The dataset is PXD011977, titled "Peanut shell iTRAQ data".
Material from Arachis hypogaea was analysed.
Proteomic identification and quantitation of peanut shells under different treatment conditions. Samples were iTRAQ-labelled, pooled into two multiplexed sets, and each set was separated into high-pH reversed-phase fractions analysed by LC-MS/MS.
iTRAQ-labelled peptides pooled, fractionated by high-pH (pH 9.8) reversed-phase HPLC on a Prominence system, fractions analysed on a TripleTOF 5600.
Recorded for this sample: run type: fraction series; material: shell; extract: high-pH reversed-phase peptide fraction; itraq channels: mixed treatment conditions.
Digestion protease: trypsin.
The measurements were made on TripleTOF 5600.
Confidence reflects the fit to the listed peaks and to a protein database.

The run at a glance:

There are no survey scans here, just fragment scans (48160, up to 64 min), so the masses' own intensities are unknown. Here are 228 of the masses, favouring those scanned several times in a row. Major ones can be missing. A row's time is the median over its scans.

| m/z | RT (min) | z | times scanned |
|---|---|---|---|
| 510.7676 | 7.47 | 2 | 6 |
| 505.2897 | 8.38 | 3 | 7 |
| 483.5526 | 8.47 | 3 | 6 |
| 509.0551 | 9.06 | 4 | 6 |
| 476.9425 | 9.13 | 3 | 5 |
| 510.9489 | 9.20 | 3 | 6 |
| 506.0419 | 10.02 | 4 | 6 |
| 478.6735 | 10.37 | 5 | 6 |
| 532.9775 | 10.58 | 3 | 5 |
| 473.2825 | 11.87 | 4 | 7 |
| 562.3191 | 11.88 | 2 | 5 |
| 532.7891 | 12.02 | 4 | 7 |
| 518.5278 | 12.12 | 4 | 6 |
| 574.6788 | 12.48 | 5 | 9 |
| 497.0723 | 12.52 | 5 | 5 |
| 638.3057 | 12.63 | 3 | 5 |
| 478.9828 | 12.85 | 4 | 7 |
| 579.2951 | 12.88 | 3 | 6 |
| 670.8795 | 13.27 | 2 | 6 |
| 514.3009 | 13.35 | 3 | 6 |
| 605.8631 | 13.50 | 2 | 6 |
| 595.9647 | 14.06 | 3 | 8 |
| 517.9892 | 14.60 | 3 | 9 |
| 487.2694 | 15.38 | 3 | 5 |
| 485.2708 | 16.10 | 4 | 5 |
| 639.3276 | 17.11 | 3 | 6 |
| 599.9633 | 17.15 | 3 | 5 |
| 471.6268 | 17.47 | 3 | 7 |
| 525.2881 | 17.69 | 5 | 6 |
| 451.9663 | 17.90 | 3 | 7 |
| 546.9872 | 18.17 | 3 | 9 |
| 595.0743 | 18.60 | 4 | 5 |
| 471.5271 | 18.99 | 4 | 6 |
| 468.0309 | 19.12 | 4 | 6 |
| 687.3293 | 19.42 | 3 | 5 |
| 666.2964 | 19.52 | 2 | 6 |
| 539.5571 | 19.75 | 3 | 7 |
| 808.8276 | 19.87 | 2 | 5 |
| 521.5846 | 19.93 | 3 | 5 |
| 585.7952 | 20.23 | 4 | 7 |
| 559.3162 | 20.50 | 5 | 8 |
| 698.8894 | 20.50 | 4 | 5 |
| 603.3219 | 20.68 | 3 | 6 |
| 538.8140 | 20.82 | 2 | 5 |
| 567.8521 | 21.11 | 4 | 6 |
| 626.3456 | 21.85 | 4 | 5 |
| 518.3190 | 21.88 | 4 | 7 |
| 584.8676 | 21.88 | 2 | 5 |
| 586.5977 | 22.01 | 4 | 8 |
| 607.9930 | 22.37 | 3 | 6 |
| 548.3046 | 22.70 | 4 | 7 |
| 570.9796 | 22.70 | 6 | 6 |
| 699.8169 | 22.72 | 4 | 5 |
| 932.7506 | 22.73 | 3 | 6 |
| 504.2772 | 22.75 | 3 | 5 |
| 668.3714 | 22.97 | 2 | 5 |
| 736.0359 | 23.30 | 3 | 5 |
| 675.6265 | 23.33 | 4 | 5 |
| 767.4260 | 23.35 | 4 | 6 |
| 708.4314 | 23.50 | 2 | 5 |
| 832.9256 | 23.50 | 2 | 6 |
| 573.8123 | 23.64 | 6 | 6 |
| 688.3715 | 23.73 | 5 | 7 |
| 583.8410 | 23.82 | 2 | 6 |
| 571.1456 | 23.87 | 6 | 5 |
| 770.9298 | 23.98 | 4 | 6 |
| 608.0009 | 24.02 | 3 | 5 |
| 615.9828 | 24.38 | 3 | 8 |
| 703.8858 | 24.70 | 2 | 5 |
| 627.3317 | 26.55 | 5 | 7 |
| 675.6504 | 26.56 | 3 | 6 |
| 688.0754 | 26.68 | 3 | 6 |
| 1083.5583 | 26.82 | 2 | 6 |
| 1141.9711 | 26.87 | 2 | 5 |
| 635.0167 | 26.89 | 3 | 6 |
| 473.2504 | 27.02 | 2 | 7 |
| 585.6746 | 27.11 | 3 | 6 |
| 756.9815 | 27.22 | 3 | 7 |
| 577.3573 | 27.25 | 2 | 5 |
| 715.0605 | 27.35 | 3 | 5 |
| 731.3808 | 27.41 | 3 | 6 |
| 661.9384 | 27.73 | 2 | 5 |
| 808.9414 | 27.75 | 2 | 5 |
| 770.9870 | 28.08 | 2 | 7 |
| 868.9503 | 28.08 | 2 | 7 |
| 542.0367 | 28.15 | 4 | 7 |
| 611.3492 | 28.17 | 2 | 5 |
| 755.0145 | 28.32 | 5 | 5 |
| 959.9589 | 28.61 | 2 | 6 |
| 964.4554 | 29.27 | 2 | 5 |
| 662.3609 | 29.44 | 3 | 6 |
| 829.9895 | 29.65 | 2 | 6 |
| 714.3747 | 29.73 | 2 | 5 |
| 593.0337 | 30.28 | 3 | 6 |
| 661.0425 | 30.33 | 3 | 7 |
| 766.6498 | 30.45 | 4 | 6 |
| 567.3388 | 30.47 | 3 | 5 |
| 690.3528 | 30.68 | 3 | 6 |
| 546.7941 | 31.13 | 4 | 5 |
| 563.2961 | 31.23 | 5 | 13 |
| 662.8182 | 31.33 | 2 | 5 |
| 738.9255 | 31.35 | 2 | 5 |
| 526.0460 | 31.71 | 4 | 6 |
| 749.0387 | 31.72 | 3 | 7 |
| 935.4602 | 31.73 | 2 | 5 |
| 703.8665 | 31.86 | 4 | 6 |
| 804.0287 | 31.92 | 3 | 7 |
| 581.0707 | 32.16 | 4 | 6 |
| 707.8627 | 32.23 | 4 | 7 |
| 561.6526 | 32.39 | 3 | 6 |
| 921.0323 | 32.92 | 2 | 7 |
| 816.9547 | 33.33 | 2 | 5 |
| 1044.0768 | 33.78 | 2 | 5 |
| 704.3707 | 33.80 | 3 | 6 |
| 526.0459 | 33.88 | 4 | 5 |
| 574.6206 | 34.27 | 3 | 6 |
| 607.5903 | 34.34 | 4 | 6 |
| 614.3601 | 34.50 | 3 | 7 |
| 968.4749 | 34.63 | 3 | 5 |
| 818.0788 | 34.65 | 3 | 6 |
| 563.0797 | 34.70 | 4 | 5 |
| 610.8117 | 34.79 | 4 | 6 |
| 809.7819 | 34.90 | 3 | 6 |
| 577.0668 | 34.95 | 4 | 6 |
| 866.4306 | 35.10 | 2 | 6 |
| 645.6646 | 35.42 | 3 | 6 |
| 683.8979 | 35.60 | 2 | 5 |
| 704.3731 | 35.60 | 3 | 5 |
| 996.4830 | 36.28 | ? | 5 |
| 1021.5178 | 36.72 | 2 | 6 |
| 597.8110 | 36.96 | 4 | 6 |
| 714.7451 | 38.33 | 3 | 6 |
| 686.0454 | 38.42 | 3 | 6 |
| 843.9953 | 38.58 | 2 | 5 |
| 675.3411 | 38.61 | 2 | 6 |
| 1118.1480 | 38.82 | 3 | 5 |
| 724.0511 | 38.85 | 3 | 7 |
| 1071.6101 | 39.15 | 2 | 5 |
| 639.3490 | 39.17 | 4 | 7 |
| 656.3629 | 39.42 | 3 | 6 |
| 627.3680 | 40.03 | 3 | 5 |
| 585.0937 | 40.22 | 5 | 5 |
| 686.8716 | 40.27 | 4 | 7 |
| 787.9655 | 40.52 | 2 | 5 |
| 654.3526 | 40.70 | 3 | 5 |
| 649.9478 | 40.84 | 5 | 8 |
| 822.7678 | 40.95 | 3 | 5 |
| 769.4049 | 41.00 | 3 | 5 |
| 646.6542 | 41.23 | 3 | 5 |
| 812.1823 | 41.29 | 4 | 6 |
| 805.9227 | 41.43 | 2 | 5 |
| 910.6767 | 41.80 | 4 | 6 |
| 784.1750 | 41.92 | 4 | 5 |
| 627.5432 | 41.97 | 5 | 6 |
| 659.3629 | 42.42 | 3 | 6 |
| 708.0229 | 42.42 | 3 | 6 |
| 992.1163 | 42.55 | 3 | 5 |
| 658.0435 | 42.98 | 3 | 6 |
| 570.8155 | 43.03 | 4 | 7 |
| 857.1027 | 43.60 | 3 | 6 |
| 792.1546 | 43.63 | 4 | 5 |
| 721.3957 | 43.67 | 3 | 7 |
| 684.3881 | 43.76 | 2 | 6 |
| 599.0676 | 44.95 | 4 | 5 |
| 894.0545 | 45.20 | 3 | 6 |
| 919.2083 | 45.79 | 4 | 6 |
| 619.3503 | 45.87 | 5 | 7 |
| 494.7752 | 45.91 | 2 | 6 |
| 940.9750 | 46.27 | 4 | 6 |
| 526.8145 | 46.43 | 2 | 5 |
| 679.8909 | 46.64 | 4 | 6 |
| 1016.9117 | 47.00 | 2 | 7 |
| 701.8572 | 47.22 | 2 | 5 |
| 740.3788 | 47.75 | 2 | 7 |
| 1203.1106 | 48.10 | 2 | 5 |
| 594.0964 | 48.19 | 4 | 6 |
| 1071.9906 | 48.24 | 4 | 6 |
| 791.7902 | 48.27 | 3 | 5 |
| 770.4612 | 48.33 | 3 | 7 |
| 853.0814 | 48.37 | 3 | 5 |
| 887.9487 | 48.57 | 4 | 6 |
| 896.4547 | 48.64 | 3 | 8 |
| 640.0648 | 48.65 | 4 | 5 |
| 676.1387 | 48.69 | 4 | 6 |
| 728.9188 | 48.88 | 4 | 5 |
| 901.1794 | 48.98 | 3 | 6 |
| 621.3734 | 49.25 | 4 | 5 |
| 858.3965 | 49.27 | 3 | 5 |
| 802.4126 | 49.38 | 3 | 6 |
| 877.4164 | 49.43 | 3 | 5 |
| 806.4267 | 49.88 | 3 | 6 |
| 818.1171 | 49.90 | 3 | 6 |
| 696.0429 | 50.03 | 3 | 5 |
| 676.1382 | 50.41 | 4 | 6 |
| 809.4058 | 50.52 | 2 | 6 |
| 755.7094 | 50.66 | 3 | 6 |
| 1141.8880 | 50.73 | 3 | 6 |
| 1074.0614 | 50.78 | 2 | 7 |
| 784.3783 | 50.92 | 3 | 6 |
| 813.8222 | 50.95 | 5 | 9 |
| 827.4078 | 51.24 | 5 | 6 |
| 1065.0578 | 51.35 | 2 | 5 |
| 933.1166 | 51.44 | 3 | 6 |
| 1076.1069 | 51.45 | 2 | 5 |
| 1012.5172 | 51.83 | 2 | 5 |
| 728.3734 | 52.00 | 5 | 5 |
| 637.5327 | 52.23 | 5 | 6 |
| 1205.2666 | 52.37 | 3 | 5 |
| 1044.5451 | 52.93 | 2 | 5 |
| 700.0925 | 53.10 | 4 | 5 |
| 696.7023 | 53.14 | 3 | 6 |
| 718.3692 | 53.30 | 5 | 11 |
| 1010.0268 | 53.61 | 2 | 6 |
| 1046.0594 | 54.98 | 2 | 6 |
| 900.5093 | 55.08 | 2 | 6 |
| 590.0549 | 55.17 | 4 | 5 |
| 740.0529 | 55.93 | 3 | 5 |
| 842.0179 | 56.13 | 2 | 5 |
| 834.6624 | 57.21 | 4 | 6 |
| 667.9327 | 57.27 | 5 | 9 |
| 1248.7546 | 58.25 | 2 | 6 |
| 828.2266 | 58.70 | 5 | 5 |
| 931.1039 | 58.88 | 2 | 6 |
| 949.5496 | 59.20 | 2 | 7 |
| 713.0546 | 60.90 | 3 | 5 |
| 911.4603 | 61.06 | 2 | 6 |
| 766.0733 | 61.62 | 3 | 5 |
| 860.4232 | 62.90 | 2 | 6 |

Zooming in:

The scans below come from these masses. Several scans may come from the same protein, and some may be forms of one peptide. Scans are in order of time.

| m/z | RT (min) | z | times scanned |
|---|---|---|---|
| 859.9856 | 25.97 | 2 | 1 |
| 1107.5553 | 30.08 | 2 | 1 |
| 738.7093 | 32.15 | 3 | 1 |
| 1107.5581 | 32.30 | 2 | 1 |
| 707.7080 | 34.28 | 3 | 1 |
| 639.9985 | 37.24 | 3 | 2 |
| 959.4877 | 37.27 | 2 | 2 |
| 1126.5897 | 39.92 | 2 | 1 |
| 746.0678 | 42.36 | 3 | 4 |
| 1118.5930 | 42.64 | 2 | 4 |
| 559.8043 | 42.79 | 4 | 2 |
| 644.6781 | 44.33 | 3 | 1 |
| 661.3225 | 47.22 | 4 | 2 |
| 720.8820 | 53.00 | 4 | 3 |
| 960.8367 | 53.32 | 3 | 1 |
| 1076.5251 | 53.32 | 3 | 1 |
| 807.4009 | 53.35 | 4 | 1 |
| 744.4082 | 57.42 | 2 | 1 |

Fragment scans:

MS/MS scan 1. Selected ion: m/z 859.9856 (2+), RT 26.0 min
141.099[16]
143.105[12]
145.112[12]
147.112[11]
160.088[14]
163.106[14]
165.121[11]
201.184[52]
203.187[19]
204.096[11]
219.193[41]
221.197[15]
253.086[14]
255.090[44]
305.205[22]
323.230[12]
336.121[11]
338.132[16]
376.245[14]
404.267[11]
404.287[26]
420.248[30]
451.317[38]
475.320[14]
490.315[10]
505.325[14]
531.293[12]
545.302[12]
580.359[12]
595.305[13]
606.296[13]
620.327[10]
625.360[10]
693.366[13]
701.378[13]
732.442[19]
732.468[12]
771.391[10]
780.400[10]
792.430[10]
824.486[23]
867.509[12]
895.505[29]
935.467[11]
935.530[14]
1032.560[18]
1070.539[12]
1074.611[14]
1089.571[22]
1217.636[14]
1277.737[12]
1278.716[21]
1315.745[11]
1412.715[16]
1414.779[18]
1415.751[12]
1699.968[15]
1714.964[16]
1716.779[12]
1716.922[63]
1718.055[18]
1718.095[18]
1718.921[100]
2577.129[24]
What each peak is: y1 +K(itraq8) (451.317), y2 +E (580.359), y4 +PF (824.486), y8 (1315.745), b1 +(itraq8)-V (404.287), b2 +T (505.325), b4 +IN (732.468), b5 +Y (895.505)
Peptide candidates:
- (itraq8)-VTINYPFEK(itraq8): 0.90
From: 4Fe-4S ferredoxin-type domain-containing protein (Ahy_B03g062463, A0A444ZUQ4)

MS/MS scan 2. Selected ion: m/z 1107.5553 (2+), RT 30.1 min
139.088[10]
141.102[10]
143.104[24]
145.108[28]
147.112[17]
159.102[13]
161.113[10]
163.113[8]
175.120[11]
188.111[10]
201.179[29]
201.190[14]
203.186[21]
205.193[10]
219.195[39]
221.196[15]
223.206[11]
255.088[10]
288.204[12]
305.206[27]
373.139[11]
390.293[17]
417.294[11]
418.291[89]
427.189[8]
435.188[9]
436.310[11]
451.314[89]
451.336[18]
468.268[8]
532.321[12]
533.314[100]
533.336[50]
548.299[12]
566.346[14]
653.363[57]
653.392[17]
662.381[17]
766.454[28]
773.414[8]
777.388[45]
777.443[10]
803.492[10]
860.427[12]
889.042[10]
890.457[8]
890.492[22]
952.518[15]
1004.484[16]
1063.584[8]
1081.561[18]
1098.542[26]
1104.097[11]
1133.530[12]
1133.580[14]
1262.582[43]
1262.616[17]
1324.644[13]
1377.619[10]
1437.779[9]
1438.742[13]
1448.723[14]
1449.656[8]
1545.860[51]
What each peak is: y1 +K(itraq8) (451.314), y2 +D (566.346), y3 +S (653.363), y4 +I (766.454), y5 +W (952.518), y6 +E (1081.561), y8 +NE (1324.644), y9 +I (1437.779), b1 +(itraq8)-L (418.291), b2 +N(deam) (533.314), b4 +ED (777.388), b5 +I (890.492), b7 +NE (1133.580), b8 +E (1262.616), y6-H2O (1063.584), a1 (390.293), parent-H2O++ (1098.542)
Peptide candidates:
- (itraq8)-LN(deam)EDINEEWISDK(itraq8): 0.99
From: NADH dehydrogenase [ubiquinone] iron-sulfur protein 1, mitochondrial (Ahy_A03g011295, A0A445DQB8)

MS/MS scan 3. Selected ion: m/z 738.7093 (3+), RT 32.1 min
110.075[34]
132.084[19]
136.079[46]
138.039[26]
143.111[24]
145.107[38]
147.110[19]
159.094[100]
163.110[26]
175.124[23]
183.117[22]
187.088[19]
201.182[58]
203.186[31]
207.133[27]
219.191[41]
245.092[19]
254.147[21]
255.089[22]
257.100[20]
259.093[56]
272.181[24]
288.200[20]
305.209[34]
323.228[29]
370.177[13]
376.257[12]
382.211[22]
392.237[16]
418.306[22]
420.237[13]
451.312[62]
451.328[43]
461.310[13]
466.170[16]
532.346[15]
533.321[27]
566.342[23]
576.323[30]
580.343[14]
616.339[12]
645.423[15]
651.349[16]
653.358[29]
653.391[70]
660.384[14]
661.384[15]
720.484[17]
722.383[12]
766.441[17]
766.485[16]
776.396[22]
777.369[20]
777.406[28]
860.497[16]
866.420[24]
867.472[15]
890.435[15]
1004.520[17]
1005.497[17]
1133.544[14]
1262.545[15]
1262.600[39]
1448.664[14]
The same neutral mass as scan 2, in a different charge state, but 2 min later. A modification may sit on another residue here, which would move the fragments between the two sites. Shared peaks include scan 2's b8, y1 and y2.
What each peak is: y1 +K(itraq8) (451.312), y2 +D (566.342), y10++ (777.369), b2 +(itraq8)-LN (532.346), b3 +E (661.384), b4 +D (776.396), b6 +IN(deam) (1004.520), b7 +E (1133.544), b8 +E (1262.600), b9 +W (1448.664), imm(W) (159.094), intact tag (305.209)
Peptide candidates:
- (itraq8)-LNEDIN(deam)EEWISDK(itraq8): 0.95
From: NADH dehydrogenase [ubiquinone] iron-sulfur protein 1, mitochondrial (Ahy_A03g011295, A0A445DQB8)

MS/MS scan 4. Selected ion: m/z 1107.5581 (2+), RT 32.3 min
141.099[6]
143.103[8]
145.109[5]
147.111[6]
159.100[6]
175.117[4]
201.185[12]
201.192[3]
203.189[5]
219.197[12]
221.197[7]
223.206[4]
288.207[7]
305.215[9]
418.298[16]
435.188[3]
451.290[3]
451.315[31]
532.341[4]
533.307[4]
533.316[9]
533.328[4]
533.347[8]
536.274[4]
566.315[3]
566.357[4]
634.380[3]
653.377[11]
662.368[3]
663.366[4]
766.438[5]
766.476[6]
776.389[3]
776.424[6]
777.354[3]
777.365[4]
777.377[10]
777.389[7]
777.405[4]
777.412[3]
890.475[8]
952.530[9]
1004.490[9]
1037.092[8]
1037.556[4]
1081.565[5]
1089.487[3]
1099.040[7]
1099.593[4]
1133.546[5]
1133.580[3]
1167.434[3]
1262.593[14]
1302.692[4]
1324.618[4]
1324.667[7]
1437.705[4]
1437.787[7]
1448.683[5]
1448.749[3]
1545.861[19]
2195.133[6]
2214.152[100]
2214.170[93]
The same neutral mass as scan 3, at another charge and at about the same time. A modification may sit on another residue here, which would move the fragments between the two sites. Recurring here: that scan's b7, b8, b9 and y1.
What each peak is: y1 +K(itraq8) (451.315), y3 +SD (653.377), y4 +I (766.476), y5 +W (952.530), y6 +E (1081.565), y8 +NE (1324.667), b1 +(itraq8)-L (418.298), b2 +N(deam) (533.328), b3 +E (662.368), b4 +D (777.389), b5 +I (890.475), b7 +NE (1133.546), b8 +E (1262.593), b9 +W (1448.683), a3 (634.380), parent-NH3++ (1099.040)
Peptide candidates:
- (itraq8)-LN(deam)EDINEEWISDK(itraq8): 0.95
From: NADH dehydrogenase [ubiquinone] iron-sulfur protein 1, mitochondrial (Ahy_A03g011295, A0A445DQB8)

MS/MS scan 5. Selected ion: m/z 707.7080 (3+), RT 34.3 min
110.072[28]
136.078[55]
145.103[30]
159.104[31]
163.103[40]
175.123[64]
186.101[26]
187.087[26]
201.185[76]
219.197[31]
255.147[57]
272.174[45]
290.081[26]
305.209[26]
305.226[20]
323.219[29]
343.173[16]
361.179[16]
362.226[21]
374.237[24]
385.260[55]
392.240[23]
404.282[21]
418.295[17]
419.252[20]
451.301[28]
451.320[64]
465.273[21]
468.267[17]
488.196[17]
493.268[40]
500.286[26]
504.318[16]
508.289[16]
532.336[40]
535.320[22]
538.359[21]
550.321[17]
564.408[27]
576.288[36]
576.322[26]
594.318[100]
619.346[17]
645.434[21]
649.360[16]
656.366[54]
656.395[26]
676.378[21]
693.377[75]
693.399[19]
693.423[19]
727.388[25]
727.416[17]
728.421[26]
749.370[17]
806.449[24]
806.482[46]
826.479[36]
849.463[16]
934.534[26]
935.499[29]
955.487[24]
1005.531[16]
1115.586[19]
What each peak is: y1 +R (175.123), y2 +P (272.174), y3 +I (385.260), y4 +D (500.286), y6 +GV (656.366), y7 +A (727.416), y8 +V (826.479), b2 +(itraq8)-GM (493.268), b3 +T (594.318), b4 +V (693.399), b5 +L (806.482), b6 +Q (934.534), y2-NH3 (255.147), b3-H2O (576.322), a2 (465.273), y7 isotope (728.421)
Peptide candidates:
- (itraq8)-GMTVLQAC(cam)EVAGVDIPR picked at isotope +1: 0.99
From: NADH dehydrogenase [ubiquinone] iron-sulfur protein 1, mitochondrial (Ahy_A03g011295, A0A445DQB8)

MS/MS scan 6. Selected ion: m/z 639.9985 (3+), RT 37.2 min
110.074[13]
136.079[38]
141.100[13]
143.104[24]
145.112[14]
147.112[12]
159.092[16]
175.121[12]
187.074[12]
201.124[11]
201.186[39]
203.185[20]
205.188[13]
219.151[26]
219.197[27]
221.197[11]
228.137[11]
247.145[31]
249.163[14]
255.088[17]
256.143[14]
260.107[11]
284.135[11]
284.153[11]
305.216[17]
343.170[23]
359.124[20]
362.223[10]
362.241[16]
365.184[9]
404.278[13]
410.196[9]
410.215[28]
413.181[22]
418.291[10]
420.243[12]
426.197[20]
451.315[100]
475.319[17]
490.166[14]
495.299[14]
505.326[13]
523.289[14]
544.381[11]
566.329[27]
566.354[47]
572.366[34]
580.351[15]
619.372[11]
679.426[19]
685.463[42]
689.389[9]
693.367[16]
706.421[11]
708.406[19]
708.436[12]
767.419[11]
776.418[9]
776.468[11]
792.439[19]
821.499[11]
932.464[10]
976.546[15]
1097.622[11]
What each peak is: y1 +K(itraq8) (451.315), y2 +D (566.354), y3 +L (679.426), b2 +FV (247.145), b3 +Y (410.215), b4 +L (523.289), a2 (219.151), a4 (495.299), int. MGA (260.107)
Peptide candidates:
- FVYLMGADDINLDK(itraq8): 0.75
From: NADH dehydrogenase [ubiquinone] iron-sulfur protein 1, mitochondrial (Ahy_A03g011295, A0A445DQB8), if the peptide is right

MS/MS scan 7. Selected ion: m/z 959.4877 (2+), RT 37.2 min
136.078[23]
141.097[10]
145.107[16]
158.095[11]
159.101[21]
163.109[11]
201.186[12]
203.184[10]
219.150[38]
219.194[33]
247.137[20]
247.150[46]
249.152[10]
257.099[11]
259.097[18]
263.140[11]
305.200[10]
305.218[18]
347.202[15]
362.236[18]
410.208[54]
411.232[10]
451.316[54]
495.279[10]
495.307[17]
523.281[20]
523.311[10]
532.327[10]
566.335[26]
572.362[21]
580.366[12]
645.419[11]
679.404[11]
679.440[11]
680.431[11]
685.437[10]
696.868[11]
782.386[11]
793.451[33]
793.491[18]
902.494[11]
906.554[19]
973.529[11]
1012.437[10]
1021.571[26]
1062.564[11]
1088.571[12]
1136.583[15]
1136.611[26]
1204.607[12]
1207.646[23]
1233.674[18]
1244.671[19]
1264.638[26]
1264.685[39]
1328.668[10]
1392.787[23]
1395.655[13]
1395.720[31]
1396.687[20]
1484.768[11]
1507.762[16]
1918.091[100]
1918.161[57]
What each peak is: y1 +K(itraq8) (451.316), y2 +D (566.335), y3 +L (679.440), y5 +IN (906.554), y6 +D (1021.571), y7 +D (1136.611), y8 +A (1207.646), y9 +G (1264.685), y10 +M (1395.720), b3 +FVY (410.208), b7 (782.386), b9 +DD (1012.437), a2 (219.150), imm(Y) (136.078)
Peptide candidates:
- FVYLMGADDINLDK(itraq8): 0.99
From: NADH dehydrogenase [ubiquinone] iron-sulfur protein 1, mitochondrial (Ahy_A03g011295, A0A445DQB8)

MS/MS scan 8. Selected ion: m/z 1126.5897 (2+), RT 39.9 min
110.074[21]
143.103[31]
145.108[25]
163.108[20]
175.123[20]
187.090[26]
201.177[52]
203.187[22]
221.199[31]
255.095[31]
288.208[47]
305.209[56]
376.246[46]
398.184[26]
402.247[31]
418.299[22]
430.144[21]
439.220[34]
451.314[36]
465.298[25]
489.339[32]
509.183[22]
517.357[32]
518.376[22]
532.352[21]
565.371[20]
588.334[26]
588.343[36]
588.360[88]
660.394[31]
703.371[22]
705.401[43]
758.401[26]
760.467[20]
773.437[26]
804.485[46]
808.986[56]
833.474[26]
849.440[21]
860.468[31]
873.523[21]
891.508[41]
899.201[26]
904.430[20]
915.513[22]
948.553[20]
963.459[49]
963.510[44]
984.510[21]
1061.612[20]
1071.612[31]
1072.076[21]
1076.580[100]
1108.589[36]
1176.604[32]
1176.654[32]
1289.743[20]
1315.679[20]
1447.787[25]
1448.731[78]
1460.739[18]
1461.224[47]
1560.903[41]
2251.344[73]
What each peak is: y4 (402.247), y6 +SV (588.343), y7 +D (703.371), y10 +LPY (1076.580), y14 (1448.731), b1 +(itraq8)-A (376.246), b2 +L (489.339), b4 +SE (705.401), b5 +V (804.485), b6 +S (891.508), b8 +GI (1061.612), b9 +D (1176.654), b10 +L (1289.743)
Peptide candidates:
- (itraq8)-ALSEVSGIDLPYDSVGAVR: 0.99
From: a variant or close relative of NADH dehydrogenase [ubiquinone] iron-sulfur protein 1, mitochondrial (Ahy_A03g011295, A0A445DQB8)

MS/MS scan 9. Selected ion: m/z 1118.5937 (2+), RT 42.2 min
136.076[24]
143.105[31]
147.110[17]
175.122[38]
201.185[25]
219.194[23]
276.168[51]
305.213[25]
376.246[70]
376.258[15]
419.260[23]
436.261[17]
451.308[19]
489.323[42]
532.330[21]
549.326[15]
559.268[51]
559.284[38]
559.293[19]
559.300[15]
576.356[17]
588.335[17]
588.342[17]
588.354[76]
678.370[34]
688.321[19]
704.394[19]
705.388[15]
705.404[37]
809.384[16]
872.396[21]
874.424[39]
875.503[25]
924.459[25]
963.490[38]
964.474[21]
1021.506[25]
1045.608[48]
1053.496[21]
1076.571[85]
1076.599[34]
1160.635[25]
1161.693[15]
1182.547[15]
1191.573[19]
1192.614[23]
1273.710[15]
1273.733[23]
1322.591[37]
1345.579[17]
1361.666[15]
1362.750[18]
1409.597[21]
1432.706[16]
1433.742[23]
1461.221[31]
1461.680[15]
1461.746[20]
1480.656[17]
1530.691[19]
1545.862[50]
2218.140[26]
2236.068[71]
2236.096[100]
What each peak is: y1 +R (175.122), y6 (588.342), y9 +PYD (963.490), y10 +L (1076.571), y11 +D (1191.573), y14 +AGI (1432.706), y17++ +SEV (874.424), b1 +(itraq8)-A (376.246), b2 +L (489.323), b3 +S (576.356), b4 +E (705.404), b6 +VA (875.503), b8 +GI (1045.608), b9 +D (1160.635), b10 +L (1273.733), imm(Y) (136.076)
Peptide candidates:
- (itraq8)-ALSEVAGIDLPYDSVGAVR: 0.99
From: NADH dehydrogenase [ubiquinone] iron-sulfur protein 1, mitochondrial (Ahy_A03g011295, A0A445DQB8)

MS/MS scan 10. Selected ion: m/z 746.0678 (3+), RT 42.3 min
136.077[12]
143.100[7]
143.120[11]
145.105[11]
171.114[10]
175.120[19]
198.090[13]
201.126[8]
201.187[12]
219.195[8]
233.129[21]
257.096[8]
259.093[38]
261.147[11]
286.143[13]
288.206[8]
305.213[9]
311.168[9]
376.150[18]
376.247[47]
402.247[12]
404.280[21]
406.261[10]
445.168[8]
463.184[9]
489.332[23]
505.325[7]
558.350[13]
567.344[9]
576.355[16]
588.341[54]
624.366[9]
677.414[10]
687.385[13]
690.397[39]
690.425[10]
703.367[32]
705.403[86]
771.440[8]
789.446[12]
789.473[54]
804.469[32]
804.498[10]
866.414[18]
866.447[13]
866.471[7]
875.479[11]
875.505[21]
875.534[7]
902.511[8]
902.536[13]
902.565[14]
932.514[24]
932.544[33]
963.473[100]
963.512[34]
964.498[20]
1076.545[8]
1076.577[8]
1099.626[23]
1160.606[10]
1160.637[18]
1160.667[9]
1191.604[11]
Same neutral mass as scan 9, in a different charge state and at about the same time. Shared peaks include that scan's b3, b4, b6, b9, y1, y6, y9 and y10.
What each peak is: y1 +R (175.120), y4 +GAV (402.247), y6 +SV (588.341), y7 +D (703.367), y8 +Y (866.447), y9 +P (963.473), y10 +L (1076.577), y11 +D (1191.604), b1 +(itraq8)-A (376.247), b2 +L (489.332), b3 +S (576.355), b4 +E (705.403), b5 +V (804.469), b6 +A (875.505), b7 +G (932.544), b9 +ID (1160.637), b3-H2O (558.350), b4-H2O (687.385), int. PYD (376.150), imm(Y) (136.077), intact tag (305.213)
Peptide candidates:
- (itraq8)-ALSEVAGIDLPYDSVGAVR: 0.99
From: NADH dehydrogenase [ubiquinone] iron-sulfur protein 1, mitochondrial (Ahy_A03g011295, A0A445DQB8)

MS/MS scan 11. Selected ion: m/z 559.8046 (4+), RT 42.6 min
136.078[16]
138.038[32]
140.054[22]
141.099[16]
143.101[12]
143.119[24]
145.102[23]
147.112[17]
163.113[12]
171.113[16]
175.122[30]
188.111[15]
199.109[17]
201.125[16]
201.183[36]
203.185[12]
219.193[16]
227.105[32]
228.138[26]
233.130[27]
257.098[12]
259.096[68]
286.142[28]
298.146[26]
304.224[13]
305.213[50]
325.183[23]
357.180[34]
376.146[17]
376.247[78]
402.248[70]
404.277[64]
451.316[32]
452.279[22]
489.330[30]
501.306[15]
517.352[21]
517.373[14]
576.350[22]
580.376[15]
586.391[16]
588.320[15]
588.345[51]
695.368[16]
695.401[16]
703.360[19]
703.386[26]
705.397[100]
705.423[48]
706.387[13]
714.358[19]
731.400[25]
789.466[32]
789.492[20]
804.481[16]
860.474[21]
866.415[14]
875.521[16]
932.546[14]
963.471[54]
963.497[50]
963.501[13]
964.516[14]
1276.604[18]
Same neutral mass as scan 10, at another charge and at about the same time. Recurring here: that scan's b2, b4, b5, b6, b7, y1, y4 and y6.
What each peak is: y1 +R (175.122), y4 +GAV (402.248), y5 +V (501.306), y6 +S (588.345), y7 +D (703.386), y9 +PY (963.497), b1 +(itraq8)-A (376.247), b2 +L (489.330), b4 +SE (705.397), b5 +V (804.481), b6 +A (875.521), b7 +G (932.546), int. GID (286.142), int. EVAG (357.180), imm(Y) (136.078), intact tag (305.213)
Peptide candidates:
- (itraq8)-ALSEVAGIDLPYDSVGAVR: 0.99
From: NADH dehydrogenase [ubiquinone] iron-sulfur protein 1, mitochondrial (Ahy_A03g011295, A0A445DQB8)

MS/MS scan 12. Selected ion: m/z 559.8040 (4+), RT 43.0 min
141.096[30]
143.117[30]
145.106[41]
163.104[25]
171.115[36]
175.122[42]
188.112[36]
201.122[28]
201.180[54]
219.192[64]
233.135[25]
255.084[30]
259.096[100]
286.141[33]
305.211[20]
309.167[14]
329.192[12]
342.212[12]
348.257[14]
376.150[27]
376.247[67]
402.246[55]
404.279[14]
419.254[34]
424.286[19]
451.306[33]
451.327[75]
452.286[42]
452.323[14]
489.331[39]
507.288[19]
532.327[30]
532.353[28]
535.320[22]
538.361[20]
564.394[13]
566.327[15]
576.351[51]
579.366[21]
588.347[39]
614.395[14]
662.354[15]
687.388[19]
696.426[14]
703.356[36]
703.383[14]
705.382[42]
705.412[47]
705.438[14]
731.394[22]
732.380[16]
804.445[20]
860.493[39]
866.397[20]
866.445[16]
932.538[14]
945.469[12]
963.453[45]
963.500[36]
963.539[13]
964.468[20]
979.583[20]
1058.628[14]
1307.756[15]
The same precursor as scan 11 and at about the same time. Shared peaks include scan 11's b2, b4, b7, y1, y4, y6, y7 and y9.
What each peak is: y1 +R (175.122), y4 +GAV (402.246), y6 +SV (588.347), y7 +D (703.383), y8 +Y (866.445), y9 +P (963.500), b1 +(itraq8)-A (376.247), b2 +L (489.331), b4 +SE (705.412), b7 +VAG (932.538), y9-H2O (945.469), b4-H2O (687.388), a1 (348.257), int. GID (286.141), int. PYD (376.150)
Peptide candidates:
- (itraq8)-ALSEVAGIDLPYDSVGAVR: 0.99
From: NADH dehydrogenase [ubiquinone] iron-sulfur protein 1, mitochondrial (Ahy_A03g011295, A0A445DQB8)

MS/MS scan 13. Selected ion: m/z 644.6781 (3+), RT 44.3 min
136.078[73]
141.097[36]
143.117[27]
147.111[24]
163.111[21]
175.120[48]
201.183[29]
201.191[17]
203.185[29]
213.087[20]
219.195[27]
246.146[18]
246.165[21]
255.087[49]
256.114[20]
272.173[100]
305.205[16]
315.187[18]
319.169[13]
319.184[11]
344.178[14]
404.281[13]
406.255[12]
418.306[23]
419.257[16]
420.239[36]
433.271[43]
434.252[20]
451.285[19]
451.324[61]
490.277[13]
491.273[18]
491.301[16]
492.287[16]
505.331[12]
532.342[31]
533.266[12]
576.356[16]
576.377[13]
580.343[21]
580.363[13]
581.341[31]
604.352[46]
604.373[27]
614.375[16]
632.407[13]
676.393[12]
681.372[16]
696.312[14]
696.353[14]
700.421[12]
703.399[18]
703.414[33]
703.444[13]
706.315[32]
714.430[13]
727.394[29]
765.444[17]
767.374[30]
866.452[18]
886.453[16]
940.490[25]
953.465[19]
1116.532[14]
What each peak is: y1 +R (175.120), y3 +GS (319.169), y5 +VD (533.266), y7 +AY (767.374), y8 +V (866.452), y9 +S (953.465), y10 +Y (1116.532), b1 +(itraq8)-E (434.252), b2 +G (491.273), b3 +L (604.352), a1 (406.255), a3 (576.356), imm(Y) (136.078)
Peptide candidates:
- (itraq8)-EGLVIYSVAYVDGSR: 0.99
From: Amine oxidase (Ahy_B03g068718, A0A445AAM6)

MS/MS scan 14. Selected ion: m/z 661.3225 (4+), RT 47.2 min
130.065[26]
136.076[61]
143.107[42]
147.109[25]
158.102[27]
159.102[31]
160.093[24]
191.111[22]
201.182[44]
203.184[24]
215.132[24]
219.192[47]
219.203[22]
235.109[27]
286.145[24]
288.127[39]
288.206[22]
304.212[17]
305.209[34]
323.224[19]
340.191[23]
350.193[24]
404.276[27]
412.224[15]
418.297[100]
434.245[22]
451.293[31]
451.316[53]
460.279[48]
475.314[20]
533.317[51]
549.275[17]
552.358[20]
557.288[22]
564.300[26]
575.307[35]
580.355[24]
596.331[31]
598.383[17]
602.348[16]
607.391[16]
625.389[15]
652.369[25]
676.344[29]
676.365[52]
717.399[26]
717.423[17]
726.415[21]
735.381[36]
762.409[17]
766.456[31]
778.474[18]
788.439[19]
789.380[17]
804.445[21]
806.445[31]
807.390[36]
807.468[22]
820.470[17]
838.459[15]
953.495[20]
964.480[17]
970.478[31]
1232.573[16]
What each peak is: y4 (460.279), y5 +D (575.307), y6 +T (676.365), y7 +M (807.390), y8 +Y (970.478), y10 +N(deam)F (1232.573), b1 +(itraq8)-I (418.297), b2 +D (533.317), b5 +TTA (806.445), b6 +F (953.495), y5-H2O (557.288), y7-H2O (789.380), b4-H2O (717.399), b5-H2O (788.439), imm(Y) (136.076), intact tag (305.209)
Peptide candidates:
- (itraq8)-IDTTAFGTAVEN(deam)FYMTDAITR: 0.45
- (itraq8)-IDTTAFGTAVENFYMTDAITR picked at isotope +1: 0.45
The extra dalton could be deamidation or an isotope peak.
From: NADH dehydrogenase [ubiquinone] iron-sulfur protein 1, mitochondrial (Ahy_A03g011295, A0A445DQB8)

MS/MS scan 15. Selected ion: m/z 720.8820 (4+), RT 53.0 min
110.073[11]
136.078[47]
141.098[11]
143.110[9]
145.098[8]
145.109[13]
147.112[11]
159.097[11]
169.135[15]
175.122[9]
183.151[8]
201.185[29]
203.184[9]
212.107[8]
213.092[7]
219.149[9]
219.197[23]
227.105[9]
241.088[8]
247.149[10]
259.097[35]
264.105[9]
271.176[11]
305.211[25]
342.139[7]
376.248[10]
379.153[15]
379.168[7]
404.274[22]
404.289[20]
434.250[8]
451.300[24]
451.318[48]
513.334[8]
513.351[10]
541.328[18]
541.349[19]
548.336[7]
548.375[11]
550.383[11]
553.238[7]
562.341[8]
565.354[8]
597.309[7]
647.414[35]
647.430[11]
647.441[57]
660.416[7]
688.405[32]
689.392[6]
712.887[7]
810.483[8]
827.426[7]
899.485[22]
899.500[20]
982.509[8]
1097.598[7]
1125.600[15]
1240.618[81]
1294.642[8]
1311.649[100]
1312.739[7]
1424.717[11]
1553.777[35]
What each peak is: y1 +K(itraq8) (451.318), y2 +V (550.383), y3 +P (647.441), b1 +(itraq8)-V (404.274), b2 +H (541.349), b2++ (271.176), b3 +F (688.405), b5 +PN (899.500), b7 +PE (1125.600), b8 +D (1240.618), b9 +A (1311.649), b10++ +I (712.887), b11 +E (1553.777), y15-H2O++ (982.509), b9-NH3 (1294.642), a2 (513.351), a3 (660.416), a7 (1097.598), imm(H) (110.073), imm(Y) (136.078), intact tag (305.211)
Peptide candidates:
- (itraq8)-VHFPNPEDAIEVFVDGYPVK(itraq8): 0.99
From: NADH dehydrogenase [ubiquinone] iron-sulfur protein 1, mitochondrial (Ahy_A03g011295, A0A445DQB8)

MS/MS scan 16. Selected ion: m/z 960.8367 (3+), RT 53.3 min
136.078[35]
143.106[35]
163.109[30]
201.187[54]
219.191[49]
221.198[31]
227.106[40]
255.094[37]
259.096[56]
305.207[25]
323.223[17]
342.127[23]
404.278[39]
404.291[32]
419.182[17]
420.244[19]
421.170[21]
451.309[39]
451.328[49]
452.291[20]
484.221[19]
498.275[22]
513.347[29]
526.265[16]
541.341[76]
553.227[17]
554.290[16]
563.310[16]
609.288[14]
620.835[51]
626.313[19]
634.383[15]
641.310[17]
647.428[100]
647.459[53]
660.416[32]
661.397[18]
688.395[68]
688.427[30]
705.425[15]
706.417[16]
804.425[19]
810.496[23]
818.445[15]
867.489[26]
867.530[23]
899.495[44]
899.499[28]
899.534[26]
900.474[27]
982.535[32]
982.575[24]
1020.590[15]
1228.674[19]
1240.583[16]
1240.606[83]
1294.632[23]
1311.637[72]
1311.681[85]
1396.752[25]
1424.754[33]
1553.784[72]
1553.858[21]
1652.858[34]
The same neutral mass as scan 15, in a different charge state and at about the same time. The peaks in common include that scan's b1, b2, b3, b5, b8, b11, y1 and y3.
What each peak is: y1 +K(itraq8) (451.309), y3 +PV (647.428), y4 +Y (810.496), y5 +G (867.530), y6 +D (982.535), y8 +FV (1228.674), b1 +(itraq8)-V (404.278), b2 +H (541.341), b3 +F (688.395), b5 +PN (899.499), b7++ +PE (563.310), b8 +D (1240.606), b9 +A (1311.681), b10 +I (1424.754), b11 +E (1553.784), b12 +V (1652.858), b13++ +F (900.474), b7-H2O++ (554.290), b9-NH3 (1294.632), a2 (513.347), a3 (660.416), a10 (1396.752), int. PED (342.127), imm(Y) (136.078)
Peptide candidates:
- (itraq8)-VHFPNPEDAIEVFVDGYPVK(itraq8): 0.99
From: NADH dehydrogenase [ubiquinone] iron-sulfur protein 1, mitochondrial (Ahy_A03g011295, A0A445DQB8)

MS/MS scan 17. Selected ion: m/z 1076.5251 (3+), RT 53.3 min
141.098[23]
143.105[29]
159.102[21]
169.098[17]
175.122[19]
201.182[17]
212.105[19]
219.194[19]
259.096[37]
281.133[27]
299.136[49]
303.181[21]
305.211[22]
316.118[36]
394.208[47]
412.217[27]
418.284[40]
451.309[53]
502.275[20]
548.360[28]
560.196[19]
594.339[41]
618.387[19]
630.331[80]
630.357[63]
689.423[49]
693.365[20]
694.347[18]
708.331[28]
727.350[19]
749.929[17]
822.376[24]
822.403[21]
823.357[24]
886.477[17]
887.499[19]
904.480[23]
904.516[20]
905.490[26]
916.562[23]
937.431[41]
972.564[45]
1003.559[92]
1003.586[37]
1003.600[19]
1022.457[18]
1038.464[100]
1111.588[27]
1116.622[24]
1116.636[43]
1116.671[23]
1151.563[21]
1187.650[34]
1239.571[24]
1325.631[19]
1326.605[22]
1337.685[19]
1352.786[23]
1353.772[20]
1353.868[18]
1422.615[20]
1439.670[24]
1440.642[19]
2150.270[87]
What each peak is: y1 +R (175.122), y2 +Q (303.181), y6 (822.403), y7 +D (937.431), y8 +T (1038.464), y9 +L (1151.563), y11 +SS (1325.631), y12 +N (1439.670), b3 +(itraq8)-ALE (618.387), b4 +A (689.423), b6 +SQ (904.516), b7 +V (1003.586), b8 +L (1116.671), y12-NH3 (1422.615), b6-NH3 (887.499)
Peptide candidates:
- (itraq8)-ALEASQVLAESLAAENSSLTDNYNQQR picked at isotope +1: 0.70
- (itraq8)-ALEASQVLAESLAAEN(deam)SSLTDNYNQQR: 0.30
The extra dalton could be deamidation or an isotope peak.
From: Uncharacterized protein (Ahy_A02g008543, A0A445EEW4)

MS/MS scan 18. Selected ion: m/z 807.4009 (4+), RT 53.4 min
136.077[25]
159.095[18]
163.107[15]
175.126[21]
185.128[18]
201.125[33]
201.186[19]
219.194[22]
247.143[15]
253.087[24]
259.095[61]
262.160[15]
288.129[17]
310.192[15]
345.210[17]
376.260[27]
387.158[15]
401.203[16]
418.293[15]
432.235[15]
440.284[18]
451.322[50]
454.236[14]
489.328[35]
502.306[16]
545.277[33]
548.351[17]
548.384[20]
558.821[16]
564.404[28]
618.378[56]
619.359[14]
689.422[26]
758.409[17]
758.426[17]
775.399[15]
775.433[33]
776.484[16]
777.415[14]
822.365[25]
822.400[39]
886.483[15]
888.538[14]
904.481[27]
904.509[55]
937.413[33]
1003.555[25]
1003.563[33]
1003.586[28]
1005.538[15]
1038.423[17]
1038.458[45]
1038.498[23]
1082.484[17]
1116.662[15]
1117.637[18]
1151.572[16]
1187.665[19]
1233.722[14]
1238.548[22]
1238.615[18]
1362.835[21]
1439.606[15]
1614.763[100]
What each peak is: y4 (545.277), y6 +NY (822.400), y7 +D (937.413), y8 +T (1038.458), b2 +(itraq8)-AL (489.328), b3 +E (618.378), b4 +A (689.422), b6 +SQ (904.509), b7 +V (1003.563), b8 +L (1116.662), b5-H2O (758.426), b6-H2O (886.483), int. LEAS (401.203), imm(Y) (136.077)
Peptide candidates:
- (itraq8)-ALEASQVLAESLAAENSSLTDNYNQQR: 0.90
From: Uncharacterized protein (Ahy_A02g008543, A0A445EEW4)

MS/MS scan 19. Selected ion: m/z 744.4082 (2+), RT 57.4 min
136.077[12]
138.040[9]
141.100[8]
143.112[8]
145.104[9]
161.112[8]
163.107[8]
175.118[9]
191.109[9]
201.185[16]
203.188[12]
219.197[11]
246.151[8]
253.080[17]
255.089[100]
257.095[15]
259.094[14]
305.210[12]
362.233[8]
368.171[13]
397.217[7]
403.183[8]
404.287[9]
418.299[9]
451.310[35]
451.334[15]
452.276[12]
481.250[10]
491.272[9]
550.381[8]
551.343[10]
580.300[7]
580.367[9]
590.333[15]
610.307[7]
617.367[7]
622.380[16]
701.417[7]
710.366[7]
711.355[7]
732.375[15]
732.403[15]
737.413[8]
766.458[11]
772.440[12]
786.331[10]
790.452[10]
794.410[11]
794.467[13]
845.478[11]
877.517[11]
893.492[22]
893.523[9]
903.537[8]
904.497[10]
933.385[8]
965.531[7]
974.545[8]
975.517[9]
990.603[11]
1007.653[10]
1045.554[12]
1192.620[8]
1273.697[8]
What each peak is: y1 +K(itraq8) (451.310), y6 (965.531), b1 +(itraq8)-F (452.276), b3 +AV (622.380), b4 +D (737.413), intact tag (305.210)
Peptide candidates:
- (itraq8)-FAVDGENK(itraq8): 0.90
From: Ubiquitin-like protease family profile domain-containing protein (Ahy_A06g029468, A0A445CTF7)

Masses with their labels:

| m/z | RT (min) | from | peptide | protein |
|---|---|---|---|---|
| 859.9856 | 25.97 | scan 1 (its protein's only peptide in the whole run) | (itraq8)-VTINYPFEK(itraq8) | 4Fe-4S ferredoxin-type domain-containing protein (A0A444ZUQ4) (rests on one peptide) |
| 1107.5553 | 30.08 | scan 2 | (itraq8)-LN(deam)EDINEEWISDK(itraq8) | NADH dehydrogenase [ubiquinone] iron-sulfur protein 1, mitochondrial (A0A445DQB8) |
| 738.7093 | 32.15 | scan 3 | (itraq8)-LNEDIN(deam)EEWISDK(itraq8) | NADH dehydrogenase [ubiquinone] iron-sulfur protein 1, mitochondrial (A0A445DQB8) |
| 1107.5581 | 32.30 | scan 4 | (itraq8)-LN(deam)EDINEEWISDK(itraq8) | NADH dehydrogenase [ubiquinone] iron-sulfur protein 1, mitochondrial (A0A445DQB8) |
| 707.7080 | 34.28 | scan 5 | (itraq8)-GMTVLQAC(cam)EVAGVDIPR picked at isotope +1 | NADH dehydrogenase [ubiquinone] iron-sulfur protein 1, mitochondrial (A0A445DQB8) |
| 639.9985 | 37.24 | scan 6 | FVYLMGADDINLDK(itraq8) (uncertain) | NADH dehydrogenase [ubiquinone] iron-sulfur protein 1, mitochondrial (A0A445DQB8), if the peptide is right |
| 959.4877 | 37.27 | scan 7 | FVYLMGADDINLDK(itraq8) | NADH dehydrogenase [ubiquinone] iron-sulfur protein 1, mitochondrial (A0A445DQB8) |
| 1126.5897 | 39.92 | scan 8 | (itraq8)-ALSEVSGIDLPYDSVGAVR | a variant or close relative of NADH dehydrogenase [ubiquinone] iron-sulfur protein 1, mitochondrial (A0A445DQB8) |
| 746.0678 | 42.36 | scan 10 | (itraq8)-ALSEVAGIDLPYDSVGAVR | NADH dehydrogenase [ubiquinone] iron-sulfur protein 1, mitochondrial (A0A445DQB8) |
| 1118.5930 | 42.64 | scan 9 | (itraq8)-ALSEVAGIDLPYDSVGAVR | NADH dehydrogenase [ubiquinone] iron-sulfur protein 1, mitochondrial (A0A445DQB8) |
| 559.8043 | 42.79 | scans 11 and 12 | (itraq8)-ALSEVAGIDLPYDSVGAVR | NADH dehydrogenase [ubiquinone] iron-sulfur protein 1, mitochondrial (A0A445DQB8) |
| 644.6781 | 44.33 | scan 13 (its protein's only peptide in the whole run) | (itraq8)-EGLVIYSVAYVDGSR | Amine oxidase (A0A445AAM6) (rests on one peptide) |
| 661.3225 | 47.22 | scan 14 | (itraq8)-IDTTAFGTAVEN(deam)FYMTDAITR (uncertain) | NADH dehydrogenase [ubiquinone] iron-sulfur protein 1, mitochondrial (A0A445DQB8) |
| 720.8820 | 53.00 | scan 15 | (itraq8)-VHFPNPEDAIEVFVDGYPVK(itraq8) | NADH dehydrogenase [ubiquinone] iron-sulfur protein 1, mitochondrial (A0A445DQB8) |
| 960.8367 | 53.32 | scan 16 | (itraq8)-VHFPNPEDAIEVFVDGYPVK(itraq8) | NADH dehydrogenase [ubiquinone] iron-sulfur protein 1, mitochondrial (A0A445DQB8) |
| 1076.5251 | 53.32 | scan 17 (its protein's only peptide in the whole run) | (itraq8)-ALEASQVLAESLAAENSSLTDNYNQQR picked at isotope +1 (uncertain) | Uncharacterized protein (A0A445EEW4) (rests on one peptide) |
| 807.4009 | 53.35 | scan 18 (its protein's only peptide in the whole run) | (itraq8)-ALEASQVLAESLAAENSSLTDNYNQQR | Uncharacterized protein (A0A445EEW4) (rests on one peptide) |
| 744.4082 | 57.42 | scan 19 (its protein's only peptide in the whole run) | (itraq8)-FAVDGENK(itraq8) | Ubiquitin-like protease family profile domain-containing protein (A0A445CTF7) (rests on one peptide) |

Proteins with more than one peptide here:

- Scans 2, 3, 4, 5, 7, 8, 9, 10, 11, 12, 14, 15 and 16: 7 peptides of NADH dehydrogenase [ubiquinone] iron-sulfur protein 1, mitochondrial (Ahy_A03g011295, A0A445DQB8) or of its close relatives. Scan 6 may belong here too.